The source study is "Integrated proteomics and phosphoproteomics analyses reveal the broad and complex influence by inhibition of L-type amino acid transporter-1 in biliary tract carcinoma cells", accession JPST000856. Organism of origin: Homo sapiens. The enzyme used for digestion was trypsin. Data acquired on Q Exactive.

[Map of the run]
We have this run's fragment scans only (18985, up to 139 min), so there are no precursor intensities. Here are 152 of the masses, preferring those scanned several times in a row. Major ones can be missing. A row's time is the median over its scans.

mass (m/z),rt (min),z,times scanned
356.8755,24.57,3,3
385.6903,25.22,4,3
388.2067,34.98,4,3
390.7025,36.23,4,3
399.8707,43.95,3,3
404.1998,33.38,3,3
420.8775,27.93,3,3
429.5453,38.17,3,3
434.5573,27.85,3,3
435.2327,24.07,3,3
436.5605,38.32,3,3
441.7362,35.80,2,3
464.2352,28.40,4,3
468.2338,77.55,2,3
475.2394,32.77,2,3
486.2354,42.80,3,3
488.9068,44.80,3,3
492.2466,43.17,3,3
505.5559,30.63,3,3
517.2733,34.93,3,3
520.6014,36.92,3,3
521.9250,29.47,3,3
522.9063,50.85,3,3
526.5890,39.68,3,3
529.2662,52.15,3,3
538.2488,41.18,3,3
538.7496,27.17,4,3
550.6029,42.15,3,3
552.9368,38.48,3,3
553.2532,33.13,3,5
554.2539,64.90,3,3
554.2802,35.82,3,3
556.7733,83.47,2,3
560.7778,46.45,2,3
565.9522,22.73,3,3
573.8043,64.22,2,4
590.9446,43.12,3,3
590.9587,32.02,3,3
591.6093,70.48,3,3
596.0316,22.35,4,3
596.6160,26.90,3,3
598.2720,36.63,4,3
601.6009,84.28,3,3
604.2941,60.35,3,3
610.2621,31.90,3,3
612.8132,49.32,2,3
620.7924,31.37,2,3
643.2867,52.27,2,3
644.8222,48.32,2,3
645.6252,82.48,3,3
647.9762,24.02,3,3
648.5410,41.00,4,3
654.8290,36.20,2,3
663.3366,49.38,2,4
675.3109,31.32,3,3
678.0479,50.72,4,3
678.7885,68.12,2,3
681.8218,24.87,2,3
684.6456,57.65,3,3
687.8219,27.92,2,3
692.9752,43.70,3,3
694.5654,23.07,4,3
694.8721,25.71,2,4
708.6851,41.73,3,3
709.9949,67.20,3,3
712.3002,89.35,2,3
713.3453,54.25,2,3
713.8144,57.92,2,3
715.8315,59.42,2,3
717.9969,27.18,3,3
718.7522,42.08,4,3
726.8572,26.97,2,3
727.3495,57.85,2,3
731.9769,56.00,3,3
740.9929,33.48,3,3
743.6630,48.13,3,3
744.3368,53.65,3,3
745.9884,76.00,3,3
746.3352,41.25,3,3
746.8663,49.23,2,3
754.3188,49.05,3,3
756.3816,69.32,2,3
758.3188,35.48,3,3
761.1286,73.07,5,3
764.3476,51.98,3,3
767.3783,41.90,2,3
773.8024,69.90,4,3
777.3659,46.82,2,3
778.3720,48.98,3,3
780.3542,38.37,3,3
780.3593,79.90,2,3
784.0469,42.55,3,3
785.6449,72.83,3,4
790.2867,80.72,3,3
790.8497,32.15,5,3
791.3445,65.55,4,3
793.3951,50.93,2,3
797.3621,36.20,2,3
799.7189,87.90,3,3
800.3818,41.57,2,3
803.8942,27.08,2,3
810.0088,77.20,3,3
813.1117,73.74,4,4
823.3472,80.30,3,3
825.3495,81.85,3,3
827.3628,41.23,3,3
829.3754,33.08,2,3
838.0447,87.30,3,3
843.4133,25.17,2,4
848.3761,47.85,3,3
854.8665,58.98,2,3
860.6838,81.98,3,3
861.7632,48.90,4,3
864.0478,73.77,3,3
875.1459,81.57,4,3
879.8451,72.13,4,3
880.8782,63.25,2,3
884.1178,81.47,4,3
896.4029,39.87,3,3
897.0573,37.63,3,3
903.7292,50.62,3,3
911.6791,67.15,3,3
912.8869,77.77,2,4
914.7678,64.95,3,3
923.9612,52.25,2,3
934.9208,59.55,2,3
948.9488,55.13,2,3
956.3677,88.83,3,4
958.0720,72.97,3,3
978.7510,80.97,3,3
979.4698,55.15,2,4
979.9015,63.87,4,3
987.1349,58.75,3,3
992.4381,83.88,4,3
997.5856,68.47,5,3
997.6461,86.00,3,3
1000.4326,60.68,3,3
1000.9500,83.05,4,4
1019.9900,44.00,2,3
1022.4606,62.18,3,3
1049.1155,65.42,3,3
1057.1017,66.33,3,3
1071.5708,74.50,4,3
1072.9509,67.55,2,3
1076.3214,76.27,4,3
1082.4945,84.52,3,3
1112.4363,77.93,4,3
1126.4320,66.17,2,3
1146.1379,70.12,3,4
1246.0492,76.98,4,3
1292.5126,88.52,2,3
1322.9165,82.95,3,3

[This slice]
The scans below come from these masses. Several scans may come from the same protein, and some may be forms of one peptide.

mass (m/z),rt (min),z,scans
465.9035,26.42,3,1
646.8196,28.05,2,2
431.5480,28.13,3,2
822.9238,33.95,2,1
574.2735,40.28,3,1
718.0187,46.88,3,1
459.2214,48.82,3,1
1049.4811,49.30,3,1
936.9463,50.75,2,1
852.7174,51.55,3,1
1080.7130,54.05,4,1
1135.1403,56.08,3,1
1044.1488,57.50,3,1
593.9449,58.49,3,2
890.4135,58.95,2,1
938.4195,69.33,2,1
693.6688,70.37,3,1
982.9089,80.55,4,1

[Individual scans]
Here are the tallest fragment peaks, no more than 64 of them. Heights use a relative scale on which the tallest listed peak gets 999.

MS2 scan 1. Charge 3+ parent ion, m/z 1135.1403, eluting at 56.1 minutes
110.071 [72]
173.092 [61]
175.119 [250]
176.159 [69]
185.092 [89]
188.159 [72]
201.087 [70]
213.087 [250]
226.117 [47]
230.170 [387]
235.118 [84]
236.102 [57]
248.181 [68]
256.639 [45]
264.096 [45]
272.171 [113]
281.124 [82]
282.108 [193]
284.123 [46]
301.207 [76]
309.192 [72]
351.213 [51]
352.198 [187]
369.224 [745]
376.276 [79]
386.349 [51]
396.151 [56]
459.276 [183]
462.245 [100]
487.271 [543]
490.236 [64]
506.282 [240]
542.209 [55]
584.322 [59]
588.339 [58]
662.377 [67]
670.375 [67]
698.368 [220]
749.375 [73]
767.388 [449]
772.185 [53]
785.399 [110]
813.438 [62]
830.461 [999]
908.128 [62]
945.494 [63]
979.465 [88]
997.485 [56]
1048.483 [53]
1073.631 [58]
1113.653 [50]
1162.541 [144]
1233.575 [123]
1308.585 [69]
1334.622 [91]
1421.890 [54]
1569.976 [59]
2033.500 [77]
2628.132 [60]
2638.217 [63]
Annotated peaks: [(175.119, "y1"), (272.171, "y2"), (369.224, "y3"), (506.282, "y4"), (662.377, "y6"), (830.461, "y8"), (945.494, "y9"), (1162.541, "y11"), (1233.575, "y12"), (1334.622, "y13"), (301.207, "b1"), (487.271, "b3"), (584.322, "b4"), (698.368, "b5"), (351.213, "y3-H2O"), (352.198, "y3-NH3"), (813.438, "y8-NH3"), (767.388, "b6-H3PO4"), (979.465, "b8-H3PO4"), (1308.585, "b11-H3PO4"), (459.276, "a3"), (670.375, "a5"), (173.092, "internal TA"), (185.092, "internal PD-CO"), (201.087, "internal AE"), (213.087, "internal PD"), (226.117, "internal PAG"), (235.118, "internal HP"), (284.123, "internal GEP"), (462.245, "internal PAGVH"), (542.209, "internal PDAEE"), (110.071, "Imm-H"), (230.170, "whole tag")]
Best hit: (+229.16)-AGEPNS(+79.97)PDAEEANS(+79.97)PDVTAGC(+57.02)DPAGVHPPR (very high, 98%)
Protein: RNA cytosine C(5)-methyltransferase NSUN2 (NSUN2, Q08J23)

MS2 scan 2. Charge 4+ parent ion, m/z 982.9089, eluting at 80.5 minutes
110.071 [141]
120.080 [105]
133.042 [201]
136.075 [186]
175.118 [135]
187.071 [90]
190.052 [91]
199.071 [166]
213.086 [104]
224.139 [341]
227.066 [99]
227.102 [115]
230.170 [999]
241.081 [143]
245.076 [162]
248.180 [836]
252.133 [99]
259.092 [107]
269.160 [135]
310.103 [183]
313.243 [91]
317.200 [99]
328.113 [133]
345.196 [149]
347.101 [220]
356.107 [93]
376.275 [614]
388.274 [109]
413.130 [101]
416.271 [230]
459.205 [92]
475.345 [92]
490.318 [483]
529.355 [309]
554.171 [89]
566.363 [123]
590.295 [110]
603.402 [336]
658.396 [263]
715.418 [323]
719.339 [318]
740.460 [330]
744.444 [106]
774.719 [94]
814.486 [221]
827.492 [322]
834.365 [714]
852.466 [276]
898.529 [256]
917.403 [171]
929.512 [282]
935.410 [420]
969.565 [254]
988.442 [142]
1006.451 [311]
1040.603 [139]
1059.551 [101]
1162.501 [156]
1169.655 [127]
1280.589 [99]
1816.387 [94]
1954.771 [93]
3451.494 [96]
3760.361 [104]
Annotated peaks: [(376.275, "y1"), (490.318, "y2"), (603.402, "y3"), (740.460, "y4"), (827.492, "y5"), (898.529, "y6"), (969.565, "y7"), (1040.603, "y8"), (1169.655, "y9"), (345.196, "b1"), (590.295, "b4"), (719.339, "b5"), (834.365, "b6"), (935.410, "b7"), (1006.451, "b8"), (917.403, "b7-H2O"), (988.442, "b8-H2O"), (1162.501, "b10-H3PO4"), (317.200, "a1"), (187.071, "internal GE"), (227.066, "internal ED-H2O"), (241.081, "internal EE-H2O"), (245.076, "internal ED"), (259.092, "internal EE"), (347.101, "internal C(+57.02)GE"), (110.071, "Imm-H"), (133.042, "Imm-C(cam)"), (230.170, "whole tag")]
Best hit: (+229.16)-DGSTEDTASS(+79.97)LC(+57.02)GEEDT(+79.97)EDEELEAAASHLNK(+229.16) (moderate, 65%); else (+229.16)-DGSTEDTAS(+79.97)SLC(+57.02)GEEDT(+79.97)EDEELEAAASHLNK(+229.16) (very low, 30%); else (+229.16)-DGSTEDTAS(+79.97)S(+79.97)LC(+57.02)GEEDTEDEELEAAASHLNK(+229.16) (very low, 5%)
The fragments leave the site open.
Protein: Transcription factor IIIB 90 kDa subunit (BRF1, Q92994)

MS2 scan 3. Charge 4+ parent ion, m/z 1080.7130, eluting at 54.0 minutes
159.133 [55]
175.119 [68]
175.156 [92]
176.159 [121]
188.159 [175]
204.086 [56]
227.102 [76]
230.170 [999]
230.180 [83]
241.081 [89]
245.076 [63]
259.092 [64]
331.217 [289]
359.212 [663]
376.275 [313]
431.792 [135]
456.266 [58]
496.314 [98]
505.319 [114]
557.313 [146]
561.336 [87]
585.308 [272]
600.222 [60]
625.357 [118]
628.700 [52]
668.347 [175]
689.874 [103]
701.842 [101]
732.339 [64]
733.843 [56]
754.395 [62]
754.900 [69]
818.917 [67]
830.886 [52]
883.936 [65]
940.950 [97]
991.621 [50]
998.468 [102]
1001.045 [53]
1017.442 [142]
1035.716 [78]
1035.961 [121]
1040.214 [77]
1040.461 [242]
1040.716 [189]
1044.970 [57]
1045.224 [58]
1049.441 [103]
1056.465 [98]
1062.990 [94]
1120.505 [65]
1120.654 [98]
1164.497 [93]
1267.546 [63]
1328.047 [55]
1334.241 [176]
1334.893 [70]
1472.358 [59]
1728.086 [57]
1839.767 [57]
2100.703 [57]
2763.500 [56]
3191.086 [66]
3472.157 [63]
Annotated peaks: [(376.275, "y1"), (505.319, "y2"), (431.792, "y3 2+"), (991.621, "y4"), (496.314, "y4 2+"), (1120.654, "y5"), (625.357, "y6 2+"), (689.874, "y7 2+"), (754.395, "y8 2+"), (818.917, "y9 2+"), (940.950, "y11 2+"), (998.468, "y12 2+"), (1062.990, "y13 2+"), (1120.505, "y14 2+"), (359.212, "b1"), (456.266, "b2"), (585.308, "b3"), (732.339, "b4"), (668.347, "b4-CH4SO"), (733.843, "b11-H3PO4 2+"), (1049.441, "b16-H3PO4 2+"), (557.313, "a3"), (227.102, "internal PE"), (241.081, "internal EE-H2O"), (245.076, "internal ED"), (259.092, "internal EE"), (230.170, "whole tag"), (754.900, "y8 2+ M+1")]
Best hit: (+229.16)-EPEM(+15.99)PGPREES(+79.97)EEEEDEDDEEEEEEEK(+229.16)EK(+229.16) (very high, 99%)
Protein: Protein DEK (DEK, P35659)

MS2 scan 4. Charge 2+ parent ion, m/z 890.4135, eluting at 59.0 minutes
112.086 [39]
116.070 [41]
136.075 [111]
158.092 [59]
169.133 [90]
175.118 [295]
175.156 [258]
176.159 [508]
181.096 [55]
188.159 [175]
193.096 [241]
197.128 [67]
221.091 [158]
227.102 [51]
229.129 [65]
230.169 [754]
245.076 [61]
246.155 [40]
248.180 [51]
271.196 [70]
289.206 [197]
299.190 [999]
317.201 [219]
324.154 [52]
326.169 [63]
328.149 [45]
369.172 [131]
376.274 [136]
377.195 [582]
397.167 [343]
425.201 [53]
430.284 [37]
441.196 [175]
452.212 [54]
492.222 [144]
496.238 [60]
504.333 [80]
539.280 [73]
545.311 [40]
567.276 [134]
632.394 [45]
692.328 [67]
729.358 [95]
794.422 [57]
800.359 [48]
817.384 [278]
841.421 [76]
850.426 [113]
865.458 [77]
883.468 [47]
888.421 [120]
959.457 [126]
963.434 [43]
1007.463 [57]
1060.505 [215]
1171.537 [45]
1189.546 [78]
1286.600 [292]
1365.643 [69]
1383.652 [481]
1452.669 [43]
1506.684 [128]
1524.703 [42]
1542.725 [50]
Annotated peaks: [(175.118, "y1"), (246.155, "y2"), (377.195, "y3"), (492.222, "y4"), (817.384, "y7"), (888.421, "y8"), (959.457, "y9"), (1189.546, "y11"), (1286.600, "y12"), (1383.652, "y13"), (692.328, "y13 2+"), (397.167, "b1"), (963.434, "b7"), (158.092, "y1-NH3"), (229.129, "y2-NH3"), (800.359, "y7-NH3"), (1171.537, "y11-H2O"), (1365.643, "y13-H2O"), (794.422, "b6-H3PO4"), (865.458, "b7-H3PO4"), (369.172, "a1"), (841.421, "parent-H3PO4 2+"), (324.154, "internal PPE"), (326.169, "internal PVE"), (328.149, "internal PET"), (425.201, "internal PPET"), (441.196, "internal PVED"), (496.238, "internal PPETA"), (567.276, "internal PPETAA"), (112.086, "Imm-R-NH3"), (230.169, "whole tag")]
Best hit: (+229.16)-S(+79.97)PPETAAPVEDMAR (very high, 99%)
Protein: Bargin (BARGIN, Q6ZT62) (or a close relative)

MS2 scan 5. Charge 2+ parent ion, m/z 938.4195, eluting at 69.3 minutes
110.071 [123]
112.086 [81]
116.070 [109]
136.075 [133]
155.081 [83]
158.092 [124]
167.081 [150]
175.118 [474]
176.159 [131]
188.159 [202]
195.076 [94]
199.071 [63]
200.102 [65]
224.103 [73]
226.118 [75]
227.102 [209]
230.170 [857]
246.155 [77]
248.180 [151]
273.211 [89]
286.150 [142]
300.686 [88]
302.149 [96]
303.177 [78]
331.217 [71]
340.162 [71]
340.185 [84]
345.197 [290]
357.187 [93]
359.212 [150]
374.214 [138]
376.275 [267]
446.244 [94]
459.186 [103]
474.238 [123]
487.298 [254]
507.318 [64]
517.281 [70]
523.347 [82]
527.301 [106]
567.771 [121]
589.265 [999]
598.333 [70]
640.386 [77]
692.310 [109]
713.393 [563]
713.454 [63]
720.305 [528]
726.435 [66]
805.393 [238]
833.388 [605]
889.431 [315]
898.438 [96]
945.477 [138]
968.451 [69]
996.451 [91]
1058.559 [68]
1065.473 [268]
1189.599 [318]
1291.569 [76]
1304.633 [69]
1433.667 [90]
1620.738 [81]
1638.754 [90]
Annotated peaks: [(175.118, "y1"), (303.177, "y2"), (374.214, "y3"), (487.298, "y4"), (713.393, "y6"), (345.197, "b1"), (474.238, "b2"), (589.265, "b3"), (720.305, "b4"), (833.388, "b5"), (996.451, "b6"), (158.092, "y1-NH3"), (286.150, "y2-NH3"), (357.187, "y3-NH3"), (598.333, "y5-H2O"), (945.477, "y8-H3PO4"), (1058.559, "y9-H3PO4"), (1189.599, "y10-H3PO4"), (1304.633, "y11-H3PO4"), (1433.667, "y12-H3PO4"), (1065.473, "b7-H3PO4"), (1291.569, "b9-H3PO4"), (446.244, "a2"), (692.310, "a4"), (805.393, "a5"), (968.451, "a6"), (889.431, "parent-H3PO4 2+"), (200.102, "internal AQ"), (227.102, "internal PE"), (340.185, "internal PEL"), (112.086, "Imm-R-NH3"), (136.075, "Imm-Y"), (230.170, "whole tag")]
Best hit: (+229.16)-DEDMLYS(+79.97)PELAQR (very high, 99%)
Protein: WW domain-binding protein 11 (WBP11, Q9Y2W2)

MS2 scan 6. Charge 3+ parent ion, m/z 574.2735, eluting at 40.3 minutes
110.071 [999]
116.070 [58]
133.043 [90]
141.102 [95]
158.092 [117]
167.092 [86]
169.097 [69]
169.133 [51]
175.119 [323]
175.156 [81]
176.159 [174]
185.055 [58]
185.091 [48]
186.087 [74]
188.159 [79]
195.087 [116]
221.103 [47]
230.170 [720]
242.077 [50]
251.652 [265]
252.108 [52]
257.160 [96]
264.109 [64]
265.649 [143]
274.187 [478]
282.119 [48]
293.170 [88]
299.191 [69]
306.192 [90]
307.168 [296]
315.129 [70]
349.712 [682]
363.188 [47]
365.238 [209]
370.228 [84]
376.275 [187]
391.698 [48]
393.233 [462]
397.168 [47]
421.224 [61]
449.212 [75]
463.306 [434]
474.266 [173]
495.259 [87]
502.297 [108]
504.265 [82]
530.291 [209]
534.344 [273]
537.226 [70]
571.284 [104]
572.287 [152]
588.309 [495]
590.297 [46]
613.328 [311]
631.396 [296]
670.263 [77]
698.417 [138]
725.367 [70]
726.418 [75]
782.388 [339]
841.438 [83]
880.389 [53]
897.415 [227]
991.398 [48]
Annotated peaks: [(175.119, "y1"), (274.187, "y2"), (474.266, "y4"), (588.309, "y5"), (725.367, "y6"), (363.188, "y6 2+"), (782.388, "y7"), (391.698, "y7 2+"), (897.415, "y8"), (449.212, "y8 2+"), (393.233, "b1"), (530.291, "b2"), (265.649, "b2 2+"), (158.092, "y1-NH3"), (257.160, "y2-NH3"), (571.284, "y5-NH3"), (880.389, "y8-NH3"), (613.328, "b3-H3PO4"), (307.168, "b3-H3PO4 2+"), (726.418, "b4-H3PO4"), (841.438, "b5-H3PO4"), (421.224, "b5-H3PO4 2+"), (365.238, "a1"), (502.297, "a2"), (167.092, "internal GH-CO"), (186.087, "internal NA"), (195.087, "internal GH"), (252.108, "internal HN"), (315.129, "internal NAE"), (110.071, "Imm-H"), (230.170, "whole tag")]
Best hit: (+229.16)-YHT(+79.97)IN(+0.98)GHNAEVR (high, 90%)
Protein: Heterogeneous nuclear ribonucleoproteins A2/B1 (HNRNPA2B1, P22626)

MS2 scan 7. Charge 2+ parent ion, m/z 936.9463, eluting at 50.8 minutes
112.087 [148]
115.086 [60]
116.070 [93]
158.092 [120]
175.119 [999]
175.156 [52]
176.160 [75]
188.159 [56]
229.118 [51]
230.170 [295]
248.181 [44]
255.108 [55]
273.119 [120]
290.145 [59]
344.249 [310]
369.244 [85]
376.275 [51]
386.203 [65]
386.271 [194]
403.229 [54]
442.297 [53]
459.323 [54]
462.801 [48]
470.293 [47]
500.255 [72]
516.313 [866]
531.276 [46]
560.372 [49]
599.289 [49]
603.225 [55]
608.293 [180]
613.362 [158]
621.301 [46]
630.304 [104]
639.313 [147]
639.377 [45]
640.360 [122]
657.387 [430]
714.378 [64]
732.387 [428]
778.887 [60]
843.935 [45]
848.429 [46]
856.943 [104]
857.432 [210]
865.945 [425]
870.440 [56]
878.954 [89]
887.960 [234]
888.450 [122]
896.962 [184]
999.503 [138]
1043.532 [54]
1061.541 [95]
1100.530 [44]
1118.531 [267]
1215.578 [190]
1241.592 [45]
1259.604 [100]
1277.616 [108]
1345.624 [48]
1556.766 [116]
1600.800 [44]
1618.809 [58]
Annotated peaks: [(175.119, "y1"), (290.145, "y2"), (403.229, "y3"), (516.313, "y4"), (732.387, "y6"), (1118.531, "y10"), (386.271, "b1"), (158.092, "y1-NH3"), (273.119, "y2-NH3"), (386.203, "y3-NH3"), (714.378, "y6-H2O"), (1100.530, "y10-H2O"), (470.293, "b2-NH3"), (657.387, "b4-H3PO4"), (1043.532, "b8-H3PO4"), (1259.604, "b10-H3PO4"), (630.304, "b10-H3PO4 2+"), (1600.800, "b13-H3PO4"), (459.323, "a2"), (560.372, "a3"), (887.960, "parent-H3PO4 2+"), (229.118, "internal DL"), (603.225, "internal PSSDTD"), (112.087, "Imm-R-NH3"), (230.170, "whole tag")]
Best hit: (+229.16)-RTTS(+79.97)PSSDTDLLDR (high, 90%); else (+229.16)-RTT(+79.97)SPSSDTDLLDR (very low, 5%)
The fragments leave the site open.
Protein: PHD finger protein 12 (PHF12, Q96QT6)

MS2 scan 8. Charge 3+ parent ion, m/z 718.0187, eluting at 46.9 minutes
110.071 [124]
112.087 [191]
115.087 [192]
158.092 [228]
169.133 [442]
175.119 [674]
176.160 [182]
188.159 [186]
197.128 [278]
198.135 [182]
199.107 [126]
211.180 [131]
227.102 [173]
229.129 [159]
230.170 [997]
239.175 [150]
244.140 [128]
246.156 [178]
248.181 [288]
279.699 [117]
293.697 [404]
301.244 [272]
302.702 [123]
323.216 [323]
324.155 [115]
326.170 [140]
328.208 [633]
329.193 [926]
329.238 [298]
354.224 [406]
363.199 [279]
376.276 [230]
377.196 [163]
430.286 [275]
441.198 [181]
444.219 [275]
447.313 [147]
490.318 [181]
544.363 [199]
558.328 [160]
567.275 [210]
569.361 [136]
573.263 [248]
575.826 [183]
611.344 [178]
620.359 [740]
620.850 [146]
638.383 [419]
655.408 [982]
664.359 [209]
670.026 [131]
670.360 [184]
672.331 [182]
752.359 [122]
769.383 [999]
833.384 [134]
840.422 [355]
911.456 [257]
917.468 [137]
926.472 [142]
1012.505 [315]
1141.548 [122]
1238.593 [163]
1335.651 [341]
Annotated peaks: [(175.119, "y1"), (246.156, "y2"), (833.384, "y7"), (329.238, "b1"), (430.286, "b2"), (293.697, "b3 2+"), (377.196, "b4 2+"), (158.092, "y1-NH3"), (229.129, "y2-NH3"), (329.193, "y3-CH4SO"), (444.219, "y4-CH4SO"), (573.263, "y5-CH4SO"), (672.331, "y6-CH4SO"), (769.383, "y7-CH4SO"), (840.422, "y8-CH4SO"), (911.456, "y9-CH4SO"), (1012.505, "y10-CH4SO"), (1141.548, "y11-CH4SO"), (1238.593, "y12-CH4SO"), (1335.651, "y13-CH4SO"), (569.361, "b3-NH3"), (655.408, "b4-H3PO4"), (328.208, "b4-H3PO4 2+"), (575.826, "b9-H3PO4 2+"), (611.344, "b10-H3PO4 2+"), (301.244, "a1"), (324.155, "internal PPE"), (326.170, "internal PVE"), (441.198, "internal PVED"), (567.275, "internal PPETAA"), (112.087, "Imm-R-NH3"), (230.170, "whole tag")]
Best hit: (+229.16)-VTRS(+79.97)PPETAAPVEDM(+15.99)AR (very high, 99%)
Protein: Bargin (BARGIN, Q6ZT62) (or a close relative)

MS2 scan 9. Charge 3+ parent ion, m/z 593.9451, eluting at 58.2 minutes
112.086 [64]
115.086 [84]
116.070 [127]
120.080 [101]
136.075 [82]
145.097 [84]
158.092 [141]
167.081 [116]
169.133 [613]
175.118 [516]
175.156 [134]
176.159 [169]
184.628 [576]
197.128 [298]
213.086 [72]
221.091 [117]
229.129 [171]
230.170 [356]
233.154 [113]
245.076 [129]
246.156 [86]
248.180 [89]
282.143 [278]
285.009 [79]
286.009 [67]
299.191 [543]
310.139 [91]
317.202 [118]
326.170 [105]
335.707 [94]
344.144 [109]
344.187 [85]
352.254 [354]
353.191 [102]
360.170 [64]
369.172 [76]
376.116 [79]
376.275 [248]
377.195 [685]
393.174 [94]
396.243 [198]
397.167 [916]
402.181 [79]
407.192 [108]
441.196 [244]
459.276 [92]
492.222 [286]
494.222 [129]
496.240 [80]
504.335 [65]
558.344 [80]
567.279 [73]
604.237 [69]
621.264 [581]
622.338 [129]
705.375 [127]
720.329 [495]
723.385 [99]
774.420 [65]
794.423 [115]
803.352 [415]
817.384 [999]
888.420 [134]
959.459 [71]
The same neutral mass as scan 4, at another charge. The peaks in common include that scan's b1, y1, y2, y3, y4, y7, y8 and y9.
Annotated peaks: [(175.118, "y1"), (246.156, "y2"), (377.195, "y3"), (492.222, "y4"), (621.264, "y5"), (817.384, "y7"), (888.420, "y8"), (959.459, "y9"), (397.167, "b1"), (494.222, "b2"), (158.092, "y1-NH3"), (229.129, "y2-NH3"), (360.170, "y3-NH3"), (604.237, "y5-NH3"), (396.243, "b2-H3PO4"), (622.338, "b4-H3PO4"), (723.385, "b5-H3PO4"), (803.352, "b5-H2O"), (794.423, "b6-H3PO4"), (369.172, "a1"), (169.133, "internal PV-CO"), (197.128, "internal PV"), (245.076, "internal ED"), (326.170, "internal PVE"), (344.144, "internal VED"), (376.116, "internal EDM"), (441.196, "internal PVED"), (496.240, "internal PPETA"), (567.279, "internal PPETAA"), (112.086, "Imm-R-NH3"), (230.170, "whole tag")]
Best hit: (+229.16)-S(+79.97)PPETAAPVEDMAR (very high, 99%)
Protein: Bargin (BARGIN, Q6ZT62) (or a close relative)

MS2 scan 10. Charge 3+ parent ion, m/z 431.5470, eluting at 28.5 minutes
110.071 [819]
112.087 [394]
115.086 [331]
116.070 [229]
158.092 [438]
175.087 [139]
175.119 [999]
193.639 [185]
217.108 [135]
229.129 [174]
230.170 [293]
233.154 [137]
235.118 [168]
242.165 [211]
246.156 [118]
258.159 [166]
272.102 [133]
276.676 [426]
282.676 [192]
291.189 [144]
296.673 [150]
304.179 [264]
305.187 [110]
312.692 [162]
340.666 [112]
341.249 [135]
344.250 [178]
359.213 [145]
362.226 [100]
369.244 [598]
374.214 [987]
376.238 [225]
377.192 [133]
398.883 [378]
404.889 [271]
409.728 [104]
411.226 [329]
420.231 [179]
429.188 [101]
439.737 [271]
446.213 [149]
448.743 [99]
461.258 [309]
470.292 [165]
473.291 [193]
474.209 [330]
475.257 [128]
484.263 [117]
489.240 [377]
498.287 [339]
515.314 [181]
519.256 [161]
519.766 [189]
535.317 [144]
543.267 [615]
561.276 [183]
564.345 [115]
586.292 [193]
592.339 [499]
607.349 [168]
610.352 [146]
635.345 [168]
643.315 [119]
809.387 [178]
Annotated peaks: [(175.119, "y1"), (246.156, "y2"), (374.214, "y4"), (489.240, "y5"), (586.292, "y6"), (643.315, "y7"), (193.639, "b1 2+"), (242.165, "b2 2+"), (158.092, "y1-NH3"), (229.129, "y2-NH3"), (809.387, "y9-H3PO4"), (276.676, "b3-H3PO4 2+"), (305.187, "b4-H3PO4 2+"), (411.226, "b6-H3PO4 2+"), (439.737, "b7-H3PO4 2+"), (475.257, "b8-H3PO4 2+"), (112.087, "Imm-R-NH3"), (230.170, "whole tag")]
Best hit: (+229.16)-RPS(+79.97)GPDGAAR (very high, 99%)
Protein: Polyhomeotic-like protein 3 (PHC3, Q8NDX5)

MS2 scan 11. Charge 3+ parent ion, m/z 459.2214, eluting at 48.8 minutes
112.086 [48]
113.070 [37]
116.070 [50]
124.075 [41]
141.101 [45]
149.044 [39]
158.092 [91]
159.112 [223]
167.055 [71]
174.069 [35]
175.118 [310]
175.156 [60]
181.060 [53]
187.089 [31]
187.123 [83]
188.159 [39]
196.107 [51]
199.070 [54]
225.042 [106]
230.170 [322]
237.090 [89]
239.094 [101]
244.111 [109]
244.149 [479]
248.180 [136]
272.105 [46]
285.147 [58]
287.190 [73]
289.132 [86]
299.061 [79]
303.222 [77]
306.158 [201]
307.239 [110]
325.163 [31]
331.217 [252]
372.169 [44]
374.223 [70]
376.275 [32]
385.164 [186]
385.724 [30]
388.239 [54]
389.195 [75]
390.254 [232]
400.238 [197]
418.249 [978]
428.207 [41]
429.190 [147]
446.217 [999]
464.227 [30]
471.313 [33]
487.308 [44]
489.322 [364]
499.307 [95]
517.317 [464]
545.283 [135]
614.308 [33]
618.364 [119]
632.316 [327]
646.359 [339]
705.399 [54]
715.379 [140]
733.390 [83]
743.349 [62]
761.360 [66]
Annotated peaks: [(175.118, "y1"), (306.158, "y2"), (331.217, "b1"), (418.249, "b2"), (517.317, "b3"), (646.359, "b4"), (733.390, "b5"), (158.092, "y1-NH3"), (289.132, "y2-NH3"), (389.195, "y3-H3PO4"), (446.217, "y4-H3PO4"), (545.283, "y5-H3PO4"), (632.316, "y6-H3PO4"), (761.360, "y7-H3PO4"), (400.238, "b2-H2O"), (499.307, "b3-H2O"), (715.379, "b5-H2O"), (303.222, "a1"), (390.254, "a2"), (489.322, "a3"), (618.364, "a4"), (705.399, "a5"), (112.086, "Imm-R-NH3"), (230.170, "whole tag")]
Best hit: (+229.16)-TSVESVGT(+79.97)MR (very high, 99%)
Protein: Serine/threonine-protein kinase 3 (STK3, Q13188)

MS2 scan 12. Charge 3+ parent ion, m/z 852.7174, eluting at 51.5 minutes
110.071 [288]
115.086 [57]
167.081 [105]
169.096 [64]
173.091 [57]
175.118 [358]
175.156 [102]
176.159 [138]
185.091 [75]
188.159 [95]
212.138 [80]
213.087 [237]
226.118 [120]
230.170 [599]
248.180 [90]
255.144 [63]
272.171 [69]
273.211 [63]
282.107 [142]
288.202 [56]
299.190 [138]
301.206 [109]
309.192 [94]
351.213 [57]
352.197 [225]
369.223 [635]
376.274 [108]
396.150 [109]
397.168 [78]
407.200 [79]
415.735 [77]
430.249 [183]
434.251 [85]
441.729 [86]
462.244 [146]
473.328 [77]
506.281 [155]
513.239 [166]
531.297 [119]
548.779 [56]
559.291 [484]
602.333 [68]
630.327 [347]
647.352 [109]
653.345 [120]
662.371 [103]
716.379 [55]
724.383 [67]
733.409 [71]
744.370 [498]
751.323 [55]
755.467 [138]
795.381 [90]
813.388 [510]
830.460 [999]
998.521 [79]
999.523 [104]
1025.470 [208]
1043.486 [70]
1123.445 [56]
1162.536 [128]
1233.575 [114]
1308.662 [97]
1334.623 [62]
Compared with scan 1, this peptide measures about 847.27 Da lighter. The peaks in common include that scan's y2, y3, y4, y6, y8, y11, y12 and y13.
Annotated peaks: [(175.118, "y1"), (272.171, "y2"), (369.223, "y3"), (506.281, "y4"), (662.371, "y6"), (733.409, "y7"), (830.460, "y8"), (415.735, "y8 2+"), (1162.536, "y11"), (1233.575, "y12"), (1334.623, "y13"), (301.206, "b1"), (430.249, "b2"), (559.291, "b3"), (630.327, "b4"), (744.370, "b5"), (1123.445, "b8"), (255.144, "y2-NH3"), (351.213, "y3-H2O"), (352.197, "y3-NH3"), (716.379, "y7-NH3"), (813.388, "b6-H3PO4"), (1025.470, "b8-H3PO4"), (273.211, "a1"), (531.297, "a3"), (602.333, "a4"), (169.096, "internal PA"), (173.091, "internal TA"), (185.091, "internal PD-CO"), (213.087, "internal PD"), (226.118, "internal PAG"), (462.244, "internal PAGVH"), (110.071, "Imm-H"), (230.170, "whole tag")]
Best hit: (+229.16)-AEEANS(+79.97)PDVTAGC(+57.02)DPAGVHPPR (very high, 99%)
Protein: RNA cytosine C(5)-methyltransferase NSUN2 (NSUN2, Q08J23)

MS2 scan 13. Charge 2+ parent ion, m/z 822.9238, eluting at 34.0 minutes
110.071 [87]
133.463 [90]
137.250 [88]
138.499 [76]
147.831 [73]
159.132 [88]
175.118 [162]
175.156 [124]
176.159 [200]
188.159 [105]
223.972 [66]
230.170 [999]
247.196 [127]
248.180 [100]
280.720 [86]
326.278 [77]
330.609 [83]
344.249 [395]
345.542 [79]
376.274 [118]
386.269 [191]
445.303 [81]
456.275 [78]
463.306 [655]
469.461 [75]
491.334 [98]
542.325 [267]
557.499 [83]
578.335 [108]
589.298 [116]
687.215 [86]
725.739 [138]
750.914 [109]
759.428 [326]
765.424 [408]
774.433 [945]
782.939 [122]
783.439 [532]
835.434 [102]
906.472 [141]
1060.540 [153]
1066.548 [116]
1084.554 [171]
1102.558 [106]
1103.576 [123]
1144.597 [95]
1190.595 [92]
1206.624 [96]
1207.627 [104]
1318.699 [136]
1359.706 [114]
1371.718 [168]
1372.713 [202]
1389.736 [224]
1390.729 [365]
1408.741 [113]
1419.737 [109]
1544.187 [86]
Annotated peaks: [(376.274, "y1"), (463.306, "y2"), (578.335, "y3"), (835.434, "y5"), (906.472, "y6"), (386.269, "b1"), (456.275, "b2-NH3"), (542.325, "b3-H3PO4"), (1084.554, "b8-H3PO4"), (445.303, "a2"), (230.170, "whole tag")]
Best hit: (+229.16)-RSS(+79.97)VAQEDSK(+229.16) (high, 85%); else (+229.16)-RS(+79.97)SVAQEDSK(+229.16) (very low, 15%)
The fragments leave the site open.
Protein: Pleckstrin homology domain-containing family G member 3 (PLEKHG3, A1L390)

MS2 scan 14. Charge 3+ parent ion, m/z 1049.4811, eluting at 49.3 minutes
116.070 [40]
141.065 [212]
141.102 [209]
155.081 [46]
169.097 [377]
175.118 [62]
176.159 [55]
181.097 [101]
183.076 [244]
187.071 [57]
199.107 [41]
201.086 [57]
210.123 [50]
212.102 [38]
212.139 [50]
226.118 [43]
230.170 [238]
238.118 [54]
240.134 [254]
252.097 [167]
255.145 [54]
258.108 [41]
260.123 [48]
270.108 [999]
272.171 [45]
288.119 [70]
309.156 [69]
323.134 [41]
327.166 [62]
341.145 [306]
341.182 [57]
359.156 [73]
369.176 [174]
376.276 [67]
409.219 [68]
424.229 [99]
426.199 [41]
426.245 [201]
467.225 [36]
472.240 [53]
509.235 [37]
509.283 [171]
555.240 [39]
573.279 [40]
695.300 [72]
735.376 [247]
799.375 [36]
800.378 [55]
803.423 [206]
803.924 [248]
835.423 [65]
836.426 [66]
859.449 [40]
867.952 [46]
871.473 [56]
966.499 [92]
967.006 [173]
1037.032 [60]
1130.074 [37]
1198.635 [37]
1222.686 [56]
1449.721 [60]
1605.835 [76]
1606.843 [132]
Annotated peaks: [(175.118, "y1"), (272.171, "y2"), (426.245, "y4"), (573.279, "y5"), (799.375, "y7"), (835.423, "y13 2+"), (201.086, "b2"), (288.119, "b3"), (359.156, "b4"), (255.145, "y2-NH3"), (409.219, "y4-NH3"), (509.283, "y5-CH4SO"), (735.376, "y7-CH4SO"), (1605.835, "y13-CH4SO"), (803.423, "y13-CH4SO 2+"), (183.076, "b2-H2O"), (270.108, "b3-H2O"), (341.145, "b4-H2O"), (509.235, "b6-H2O"), (260.123, "a3"), (240.134, "internal APA"), (258.108, "internal AEG"), (309.156, "internal PTQ-H2O"), (327.166, "internal PTQ"), (369.176, "internal PAAE"), (426.199, "internal PAAEG"), (555.240, "internal PAAEGE"), (871.473, "internal PASEK(+229.16)E"), (230.170, "whole tag"), (803.924, "y13-CH4SO 2+ M+1"), (1606.843, "y13-CH4SO M+1")]
Best hit: (+42.01)-SASAPAAEGEGT(+79.97)PTQPASEK(+229.16)EPEM(+15.99)PGPR (low, 45%); else (+42.01)-SASAPAAEGEGTPT(+79.97)QPASEK(+229.16)EPEM(+15.99)PGPR (low, 40%); else (+42.01)-SASAPAAEGEGTPTQPAS(+79.97)EK(+229.16)EPEM(+15.99)PGPR (very low, 5%)
The fragments leave the site open.
Protein: Protein DEK (DEK, P35659)

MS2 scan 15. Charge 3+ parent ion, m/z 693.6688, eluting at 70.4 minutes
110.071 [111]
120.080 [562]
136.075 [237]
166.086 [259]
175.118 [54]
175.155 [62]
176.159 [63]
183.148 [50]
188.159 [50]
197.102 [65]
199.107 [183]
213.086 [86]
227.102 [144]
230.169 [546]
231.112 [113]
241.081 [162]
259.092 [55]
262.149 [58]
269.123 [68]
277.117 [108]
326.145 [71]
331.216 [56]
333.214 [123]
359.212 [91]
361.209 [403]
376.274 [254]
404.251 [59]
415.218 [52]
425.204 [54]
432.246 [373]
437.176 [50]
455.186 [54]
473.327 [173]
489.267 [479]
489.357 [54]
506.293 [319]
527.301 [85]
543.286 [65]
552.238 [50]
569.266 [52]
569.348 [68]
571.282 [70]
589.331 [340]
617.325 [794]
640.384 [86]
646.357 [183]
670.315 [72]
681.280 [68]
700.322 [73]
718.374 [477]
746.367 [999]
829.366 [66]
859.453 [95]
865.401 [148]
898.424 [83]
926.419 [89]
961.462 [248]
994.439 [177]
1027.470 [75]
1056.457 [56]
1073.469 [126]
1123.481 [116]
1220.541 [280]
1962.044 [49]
Annotated peaks: [(166.086, "y1"), (865.401, "y7"), (994.439, "y8"), (1123.481, "y9"), (1220.541, "y10"), (361.209, "b1"), (432.246, "b2"), (489.267, "b3"), (617.325, "b4"), (746.367, "b5"), (859.453, "b6"), (277.117, "y2-H2O"), (333.214, "a1"), (404.251, "a2"), (589.331, "a4"), (718.374, "a5"), (199.107, "internal PE-CO"), (227.102, "internal PE"), (241.081, "internal EE-H2O"), (259.092, "internal EE"), (569.266, "internal PEEGR"), (120.080, "Imm-F"), (230.169, "whole tag")]
Best hit: (+229.16)-MAGQEIPEEGREVEEF (very high, 99%)
Protein: WW domain-binding protein 11 (WBP11, Q9Y2W2)

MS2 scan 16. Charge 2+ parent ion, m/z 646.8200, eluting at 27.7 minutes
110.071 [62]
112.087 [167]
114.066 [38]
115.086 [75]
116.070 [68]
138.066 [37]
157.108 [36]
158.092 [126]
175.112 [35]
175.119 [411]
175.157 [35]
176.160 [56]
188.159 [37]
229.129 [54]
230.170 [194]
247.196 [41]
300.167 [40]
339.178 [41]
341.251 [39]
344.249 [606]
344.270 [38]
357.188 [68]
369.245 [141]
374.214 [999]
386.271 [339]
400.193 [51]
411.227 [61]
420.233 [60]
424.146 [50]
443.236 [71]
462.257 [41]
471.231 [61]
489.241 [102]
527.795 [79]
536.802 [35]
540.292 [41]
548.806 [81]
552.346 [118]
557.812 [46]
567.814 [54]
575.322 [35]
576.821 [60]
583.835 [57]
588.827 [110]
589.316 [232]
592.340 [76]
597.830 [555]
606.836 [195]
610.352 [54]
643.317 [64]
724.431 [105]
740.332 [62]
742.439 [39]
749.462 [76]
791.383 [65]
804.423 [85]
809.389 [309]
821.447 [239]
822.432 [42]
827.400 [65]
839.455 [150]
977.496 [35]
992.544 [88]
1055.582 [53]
Same neutral mass as scan 10, at another charge. Shared peaks include scan 10's y1, y4, y5 and y7.
Annotated peaks: [(175.119, "y1"), (374.214, "y4"), (489.241, "y5"), (643.317, "y7"), (386.271, "b1"), (157.108, "y1-H2O"), (158.092, "y1-NH3"), (229.129, "y2-NH3"), (300.167, "y3-NH3"), (357.188, "y4-NH3"), (471.231, "y5-H2O"), (809.389, "y9-H3PO4"), (552.346, "b3-H3PO4"), (821.447, "b6-H3PO4"), (411.227, "b6-H3PO4 2+"), (597.830, "parent-H3PO4 2+"), (112.087, "Imm-R-NH3"), (230.170, "whole tag")]
Best hit: (+229.16)-RPS(+79.97)GPDGAAR (very high, 99%)
Protein: Polyhomeotic-like protein 3 (PHC3, Q8NDX5)

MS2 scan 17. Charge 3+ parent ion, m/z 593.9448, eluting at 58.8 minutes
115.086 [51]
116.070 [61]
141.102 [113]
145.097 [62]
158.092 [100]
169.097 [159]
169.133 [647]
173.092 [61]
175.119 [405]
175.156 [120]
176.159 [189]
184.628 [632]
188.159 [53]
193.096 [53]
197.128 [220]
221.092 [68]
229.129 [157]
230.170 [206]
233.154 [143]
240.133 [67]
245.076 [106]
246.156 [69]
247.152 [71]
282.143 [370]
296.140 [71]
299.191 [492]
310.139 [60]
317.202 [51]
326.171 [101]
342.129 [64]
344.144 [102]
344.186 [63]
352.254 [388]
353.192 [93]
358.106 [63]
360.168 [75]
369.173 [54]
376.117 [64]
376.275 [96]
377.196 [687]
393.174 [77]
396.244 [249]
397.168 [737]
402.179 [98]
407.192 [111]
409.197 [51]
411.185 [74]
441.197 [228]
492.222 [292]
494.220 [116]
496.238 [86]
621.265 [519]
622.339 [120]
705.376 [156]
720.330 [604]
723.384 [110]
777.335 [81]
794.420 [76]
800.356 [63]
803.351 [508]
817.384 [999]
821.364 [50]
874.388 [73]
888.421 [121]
Same neutral mass as scan 4, at another charge and at about the same time. Recurring here: that scan's b1, y1, y2, y3, y4, y7 and y8.
Annotated peaks: [(175.119, "y1"), (246.156, "y2"), (377.196, "y3"), (492.222, "y4"), (621.265, "y5"), (817.384, "y7"), (409.197, "y7 2+"), (888.421, "y8"), (397.168, "b1"), (494.220, "b2"), (821.364, "b5"), (158.092, "y1-NH3"), (229.129, "y2-NH3"), (360.168, "y3-NH3"), (800.356, "y7-NH3"), (396.244, "b2-H3PO4"), (622.339, "b4-H3PO4"), (723.384, "b5-H3PO4"), (803.351, "b5-H2O"), (794.420, "b6-H3PO4"), (874.388, "b6-H2O"), (369.173, "a1"), (141.102, "internal AP-CO"), (145.097, "internal TA-CO"), (169.097, "internal AP"), (169.133, "internal PV-CO"), (173.092, "internal TA"), (197.128, "internal PV"), (240.133, "internal AAP"), (245.076, "internal ED"), (326.171, "internal PVE"), (344.144, "internal VED"), (358.106, "internal EDM-H2O"), (376.117, "internal EDM"), (441.197, "internal PVED"), (496.238, "internal PPETA"), (230.170, "whole tag")]
Best hit: (+229.16)-S(+79.97)PPETAAPVEDMAR (very high, 99%)
Protein: Bargin (BARGIN, Q6ZT62) (or a close relative)

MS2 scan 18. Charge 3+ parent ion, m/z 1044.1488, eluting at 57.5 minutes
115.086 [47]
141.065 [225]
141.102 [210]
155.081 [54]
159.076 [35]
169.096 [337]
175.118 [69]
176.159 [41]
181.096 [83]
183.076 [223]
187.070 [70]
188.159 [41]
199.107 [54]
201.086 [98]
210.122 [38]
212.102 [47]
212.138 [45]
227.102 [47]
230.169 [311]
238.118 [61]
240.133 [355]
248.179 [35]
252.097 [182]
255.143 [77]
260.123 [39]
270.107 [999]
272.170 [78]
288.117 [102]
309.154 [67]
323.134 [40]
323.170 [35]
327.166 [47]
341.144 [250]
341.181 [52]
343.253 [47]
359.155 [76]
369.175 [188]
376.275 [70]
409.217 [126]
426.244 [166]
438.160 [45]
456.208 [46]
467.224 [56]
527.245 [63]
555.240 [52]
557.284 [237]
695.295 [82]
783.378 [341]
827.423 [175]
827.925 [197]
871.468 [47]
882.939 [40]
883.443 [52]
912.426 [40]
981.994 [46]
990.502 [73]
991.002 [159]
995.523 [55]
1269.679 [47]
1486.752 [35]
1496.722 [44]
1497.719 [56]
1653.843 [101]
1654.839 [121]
Annotated peaks: [(175.118, "y1"), (272.170, "y2"), (426.244, "y4"), (557.284, "y5"), (783.378, "y7"), (912.426, "y8"), (1269.679, "y9"), (1653.843, "y13"), (827.423, "y13 2+"), (990.502, "y16 2+"), (201.086, "b2"), (288.117, "b3"), (359.155, "b4"), (456.208, "b5"), (527.245, "b6"), (255.143, "y2-NH3"), (409.217, "y4-NH3"), (882.939, "y14-NH3 2+"), (981.994, "y16-NH3 2+"), (183.076, "b2-H2O"), (270.107, "b3-H2O"), (341.144, "b4-H2O"), (260.123, "a3"), (141.065, "internal AS-H2O"), (141.102, "internal AP-CO"), (155.081, "internal PG"), (159.076, "internal AS"), (169.096, "internal AP"), (181.096, "internal PT-H2O"), (187.070, "internal EG"), (199.107, "internal PT"), (227.102, "internal EP"), (240.133, "internal APA"), (309.154, "internal PTQ-H2O"), (327.166, "internal PTQ"), (369.175, "internal PAAE"), (555.240, "internal PAAEGE"), (871.468, "internal PASEK(+229.16)E"), (230.169, "whole tag"), (827.925, "y13 2+ M+1"), (883.443, "y14-NH3 2+ M+1"), (991.002, "y16 2+ M+1"), (1654.839, "y13 M+1")]
Best hit: (+42.01)-SASAPAAEGEGT(+79.97)PTQPASEK(+229.16)EPEMPGPR (high, 95%)
Protein: Protein DEK (DEK, P35659)

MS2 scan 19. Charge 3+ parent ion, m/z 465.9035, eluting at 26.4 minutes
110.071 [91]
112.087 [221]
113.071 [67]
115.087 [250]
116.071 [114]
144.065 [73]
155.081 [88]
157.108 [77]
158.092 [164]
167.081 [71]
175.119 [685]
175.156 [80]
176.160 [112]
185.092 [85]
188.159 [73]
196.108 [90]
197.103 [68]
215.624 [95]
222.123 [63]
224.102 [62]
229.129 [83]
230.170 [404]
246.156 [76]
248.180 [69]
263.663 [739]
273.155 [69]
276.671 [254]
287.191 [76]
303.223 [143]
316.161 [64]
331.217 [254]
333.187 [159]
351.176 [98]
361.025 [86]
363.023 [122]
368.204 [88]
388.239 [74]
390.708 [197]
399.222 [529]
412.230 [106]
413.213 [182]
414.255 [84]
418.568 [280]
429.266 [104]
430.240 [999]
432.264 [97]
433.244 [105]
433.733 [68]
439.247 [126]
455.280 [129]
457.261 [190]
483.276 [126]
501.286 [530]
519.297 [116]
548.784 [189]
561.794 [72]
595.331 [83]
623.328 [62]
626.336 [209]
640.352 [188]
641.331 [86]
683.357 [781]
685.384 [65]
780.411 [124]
Annotated peaks: [(175.119, "y1"), (246.156, "y2"), (333.187, "y3"), (430.240, "y4"), (215.624, "y4 2+"), (399.222, "y8 2+"), (331.217, "b1"), (432.264, "b2"), (157.108, "y1-H2O"), (158.092, "y1-NH3"), (229.129, "y2-NH3"), (316.161, "y3-NH3"), (412.230, "y4-H2O"), (413.213, "y4-NH3"), (626.336, "y6-NH3"), (683.357, "y7-NH3"), (780.411, "y8-NH3"), (390.708, "y8-NH3 2+"), (433.733, "y9-H3PO4 2+"), (414.255, "b2-H2O"), (501.286, "b3-H3PO4"), (483.276, "b8-H3PO4 2+"), (303.223, "a1"), (433.244, "parent-H3PO4 3+"), (155.081, "internal PG"), (167.081, "internal PS-H2O"), (185.092, "internal PS"), (368.204, "internal PGGR"), (112.087, "Imm-R-NH3"), (230.170, "whole tag")]
Best hit: (+229.16)-TTS(+79.97)PGGRPSAR (very high, 99%)
Protein: Pleckstrin homology domain-containing family G member 3 (PLEKHG3, A1L390)

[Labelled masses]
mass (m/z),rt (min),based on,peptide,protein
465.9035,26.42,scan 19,(+229.16)-TTS(+79.97)PGGRPSAR,PLEKHG3
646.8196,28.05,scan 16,(+229.16)-RPS(+79.97)GPDGAAR,PHC3
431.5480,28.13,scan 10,(+229.16)-RPS(+79.97)GPDGAAR,PHC3
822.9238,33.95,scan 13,(+229.16)-RSS(+79.97)VAQEDSK(+229.16) (site uncertain),PLEKHG3
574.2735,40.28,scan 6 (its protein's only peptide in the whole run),(+229.16)-YHT(+79.97)IN(+0.98)GHNAEVR,HNRNPA2B1 (rests on one peptide)
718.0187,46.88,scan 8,(+229.16)-VTRS(+79.97)PPETAAPVEDM(+15.99)AR,BARGIN (or a close relative)
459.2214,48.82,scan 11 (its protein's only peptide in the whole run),(+229.16)-TSVESVGT(+79.97)MR,STK3 (rests on one peptide)
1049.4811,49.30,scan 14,(+42.01)-SASAPAAEGEGT(+79.97)PTQPASEK(+229.16)EPEM(+15.99)PGPR (site uncertain),DEK
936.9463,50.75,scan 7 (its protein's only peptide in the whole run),(+229.16)-RTTS(+79.97)PSSDTDLLDR (site uncertain),PHF12 (rests on one peptide)
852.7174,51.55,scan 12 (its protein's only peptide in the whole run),(+229.16)-AEEANS(+79.97)PDVTAGC(+57.02)DPAGVHPPR,NSUN2 (rests on one peptide)
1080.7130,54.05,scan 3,(+229.16)-EPEM(+15.99)PGPREES(+79.97)EEEEDEDDEEEEEEEK(+229.16)EK(+229.16),DEK
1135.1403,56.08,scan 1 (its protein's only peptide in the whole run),(+229.16)-AGEPNS(+79.97)PDAEEANS(+79.97)PDVTAGC(+57.02)DPAGVHPPR,NSUN2 (rests on one peptide)
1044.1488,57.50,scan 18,(+42.01)-SASAPAAEGEGT(+79.97)PTQPASEK(+229.16)EPEMPGPR,DEK
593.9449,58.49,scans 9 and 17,(+229.16)-S(+79.97)PPETAAPVEDMAR,BARGIN (or a close relative)
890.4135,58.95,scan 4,(+229.16)-S(+79.97)PPETAAPVEDMAR,BARGIN (or a close relative)
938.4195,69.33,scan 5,(+229.16)-DEDMLYS(+79.97)PELAQR,WBP11
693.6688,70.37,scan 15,(+229.16)-MAGQEIPEEGREVEEF,WBP11
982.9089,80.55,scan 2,(+229.16)-DGSTEDTASS(+79.97)LC(+57.02)GEEDT(+79.97)EDEELEAAASHLNK(+229.16) (site uncertain),BRF1

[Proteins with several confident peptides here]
- Scans 1 and 12: 2 peptides of RNA cytosine C(5)-methyltransferase NSUN2 (NSUN2, Q08J23). These scans cover residues 738-767 of its 767 residues.
- Scans 3, 14 and 18: 2 peptides of Protein DEK (DEK, P35659). These scans cover residues 2-50 of its 375 residues.
- Scans 4, 8, 9 and 17: 2 peptides of Bargin (BARGIN, Q6ZT62). These scans cover residues 555-571 of its 677 residues. Each could also come from a close relative.
- Scans 5 and 15: 2 peptides of WW domain-binding protein 11 (WBP11, Q9Y2W2). These scans cover residues 231-243 and 337-352 of its 641 residues.
- Scans 13 and 19: 2 peptides of Pleckstrin homology domain-containing family G member 3 (PLEKHG3, A1L390). These scans cover residues 616-625 and 1026-1036 of its 1219 residues.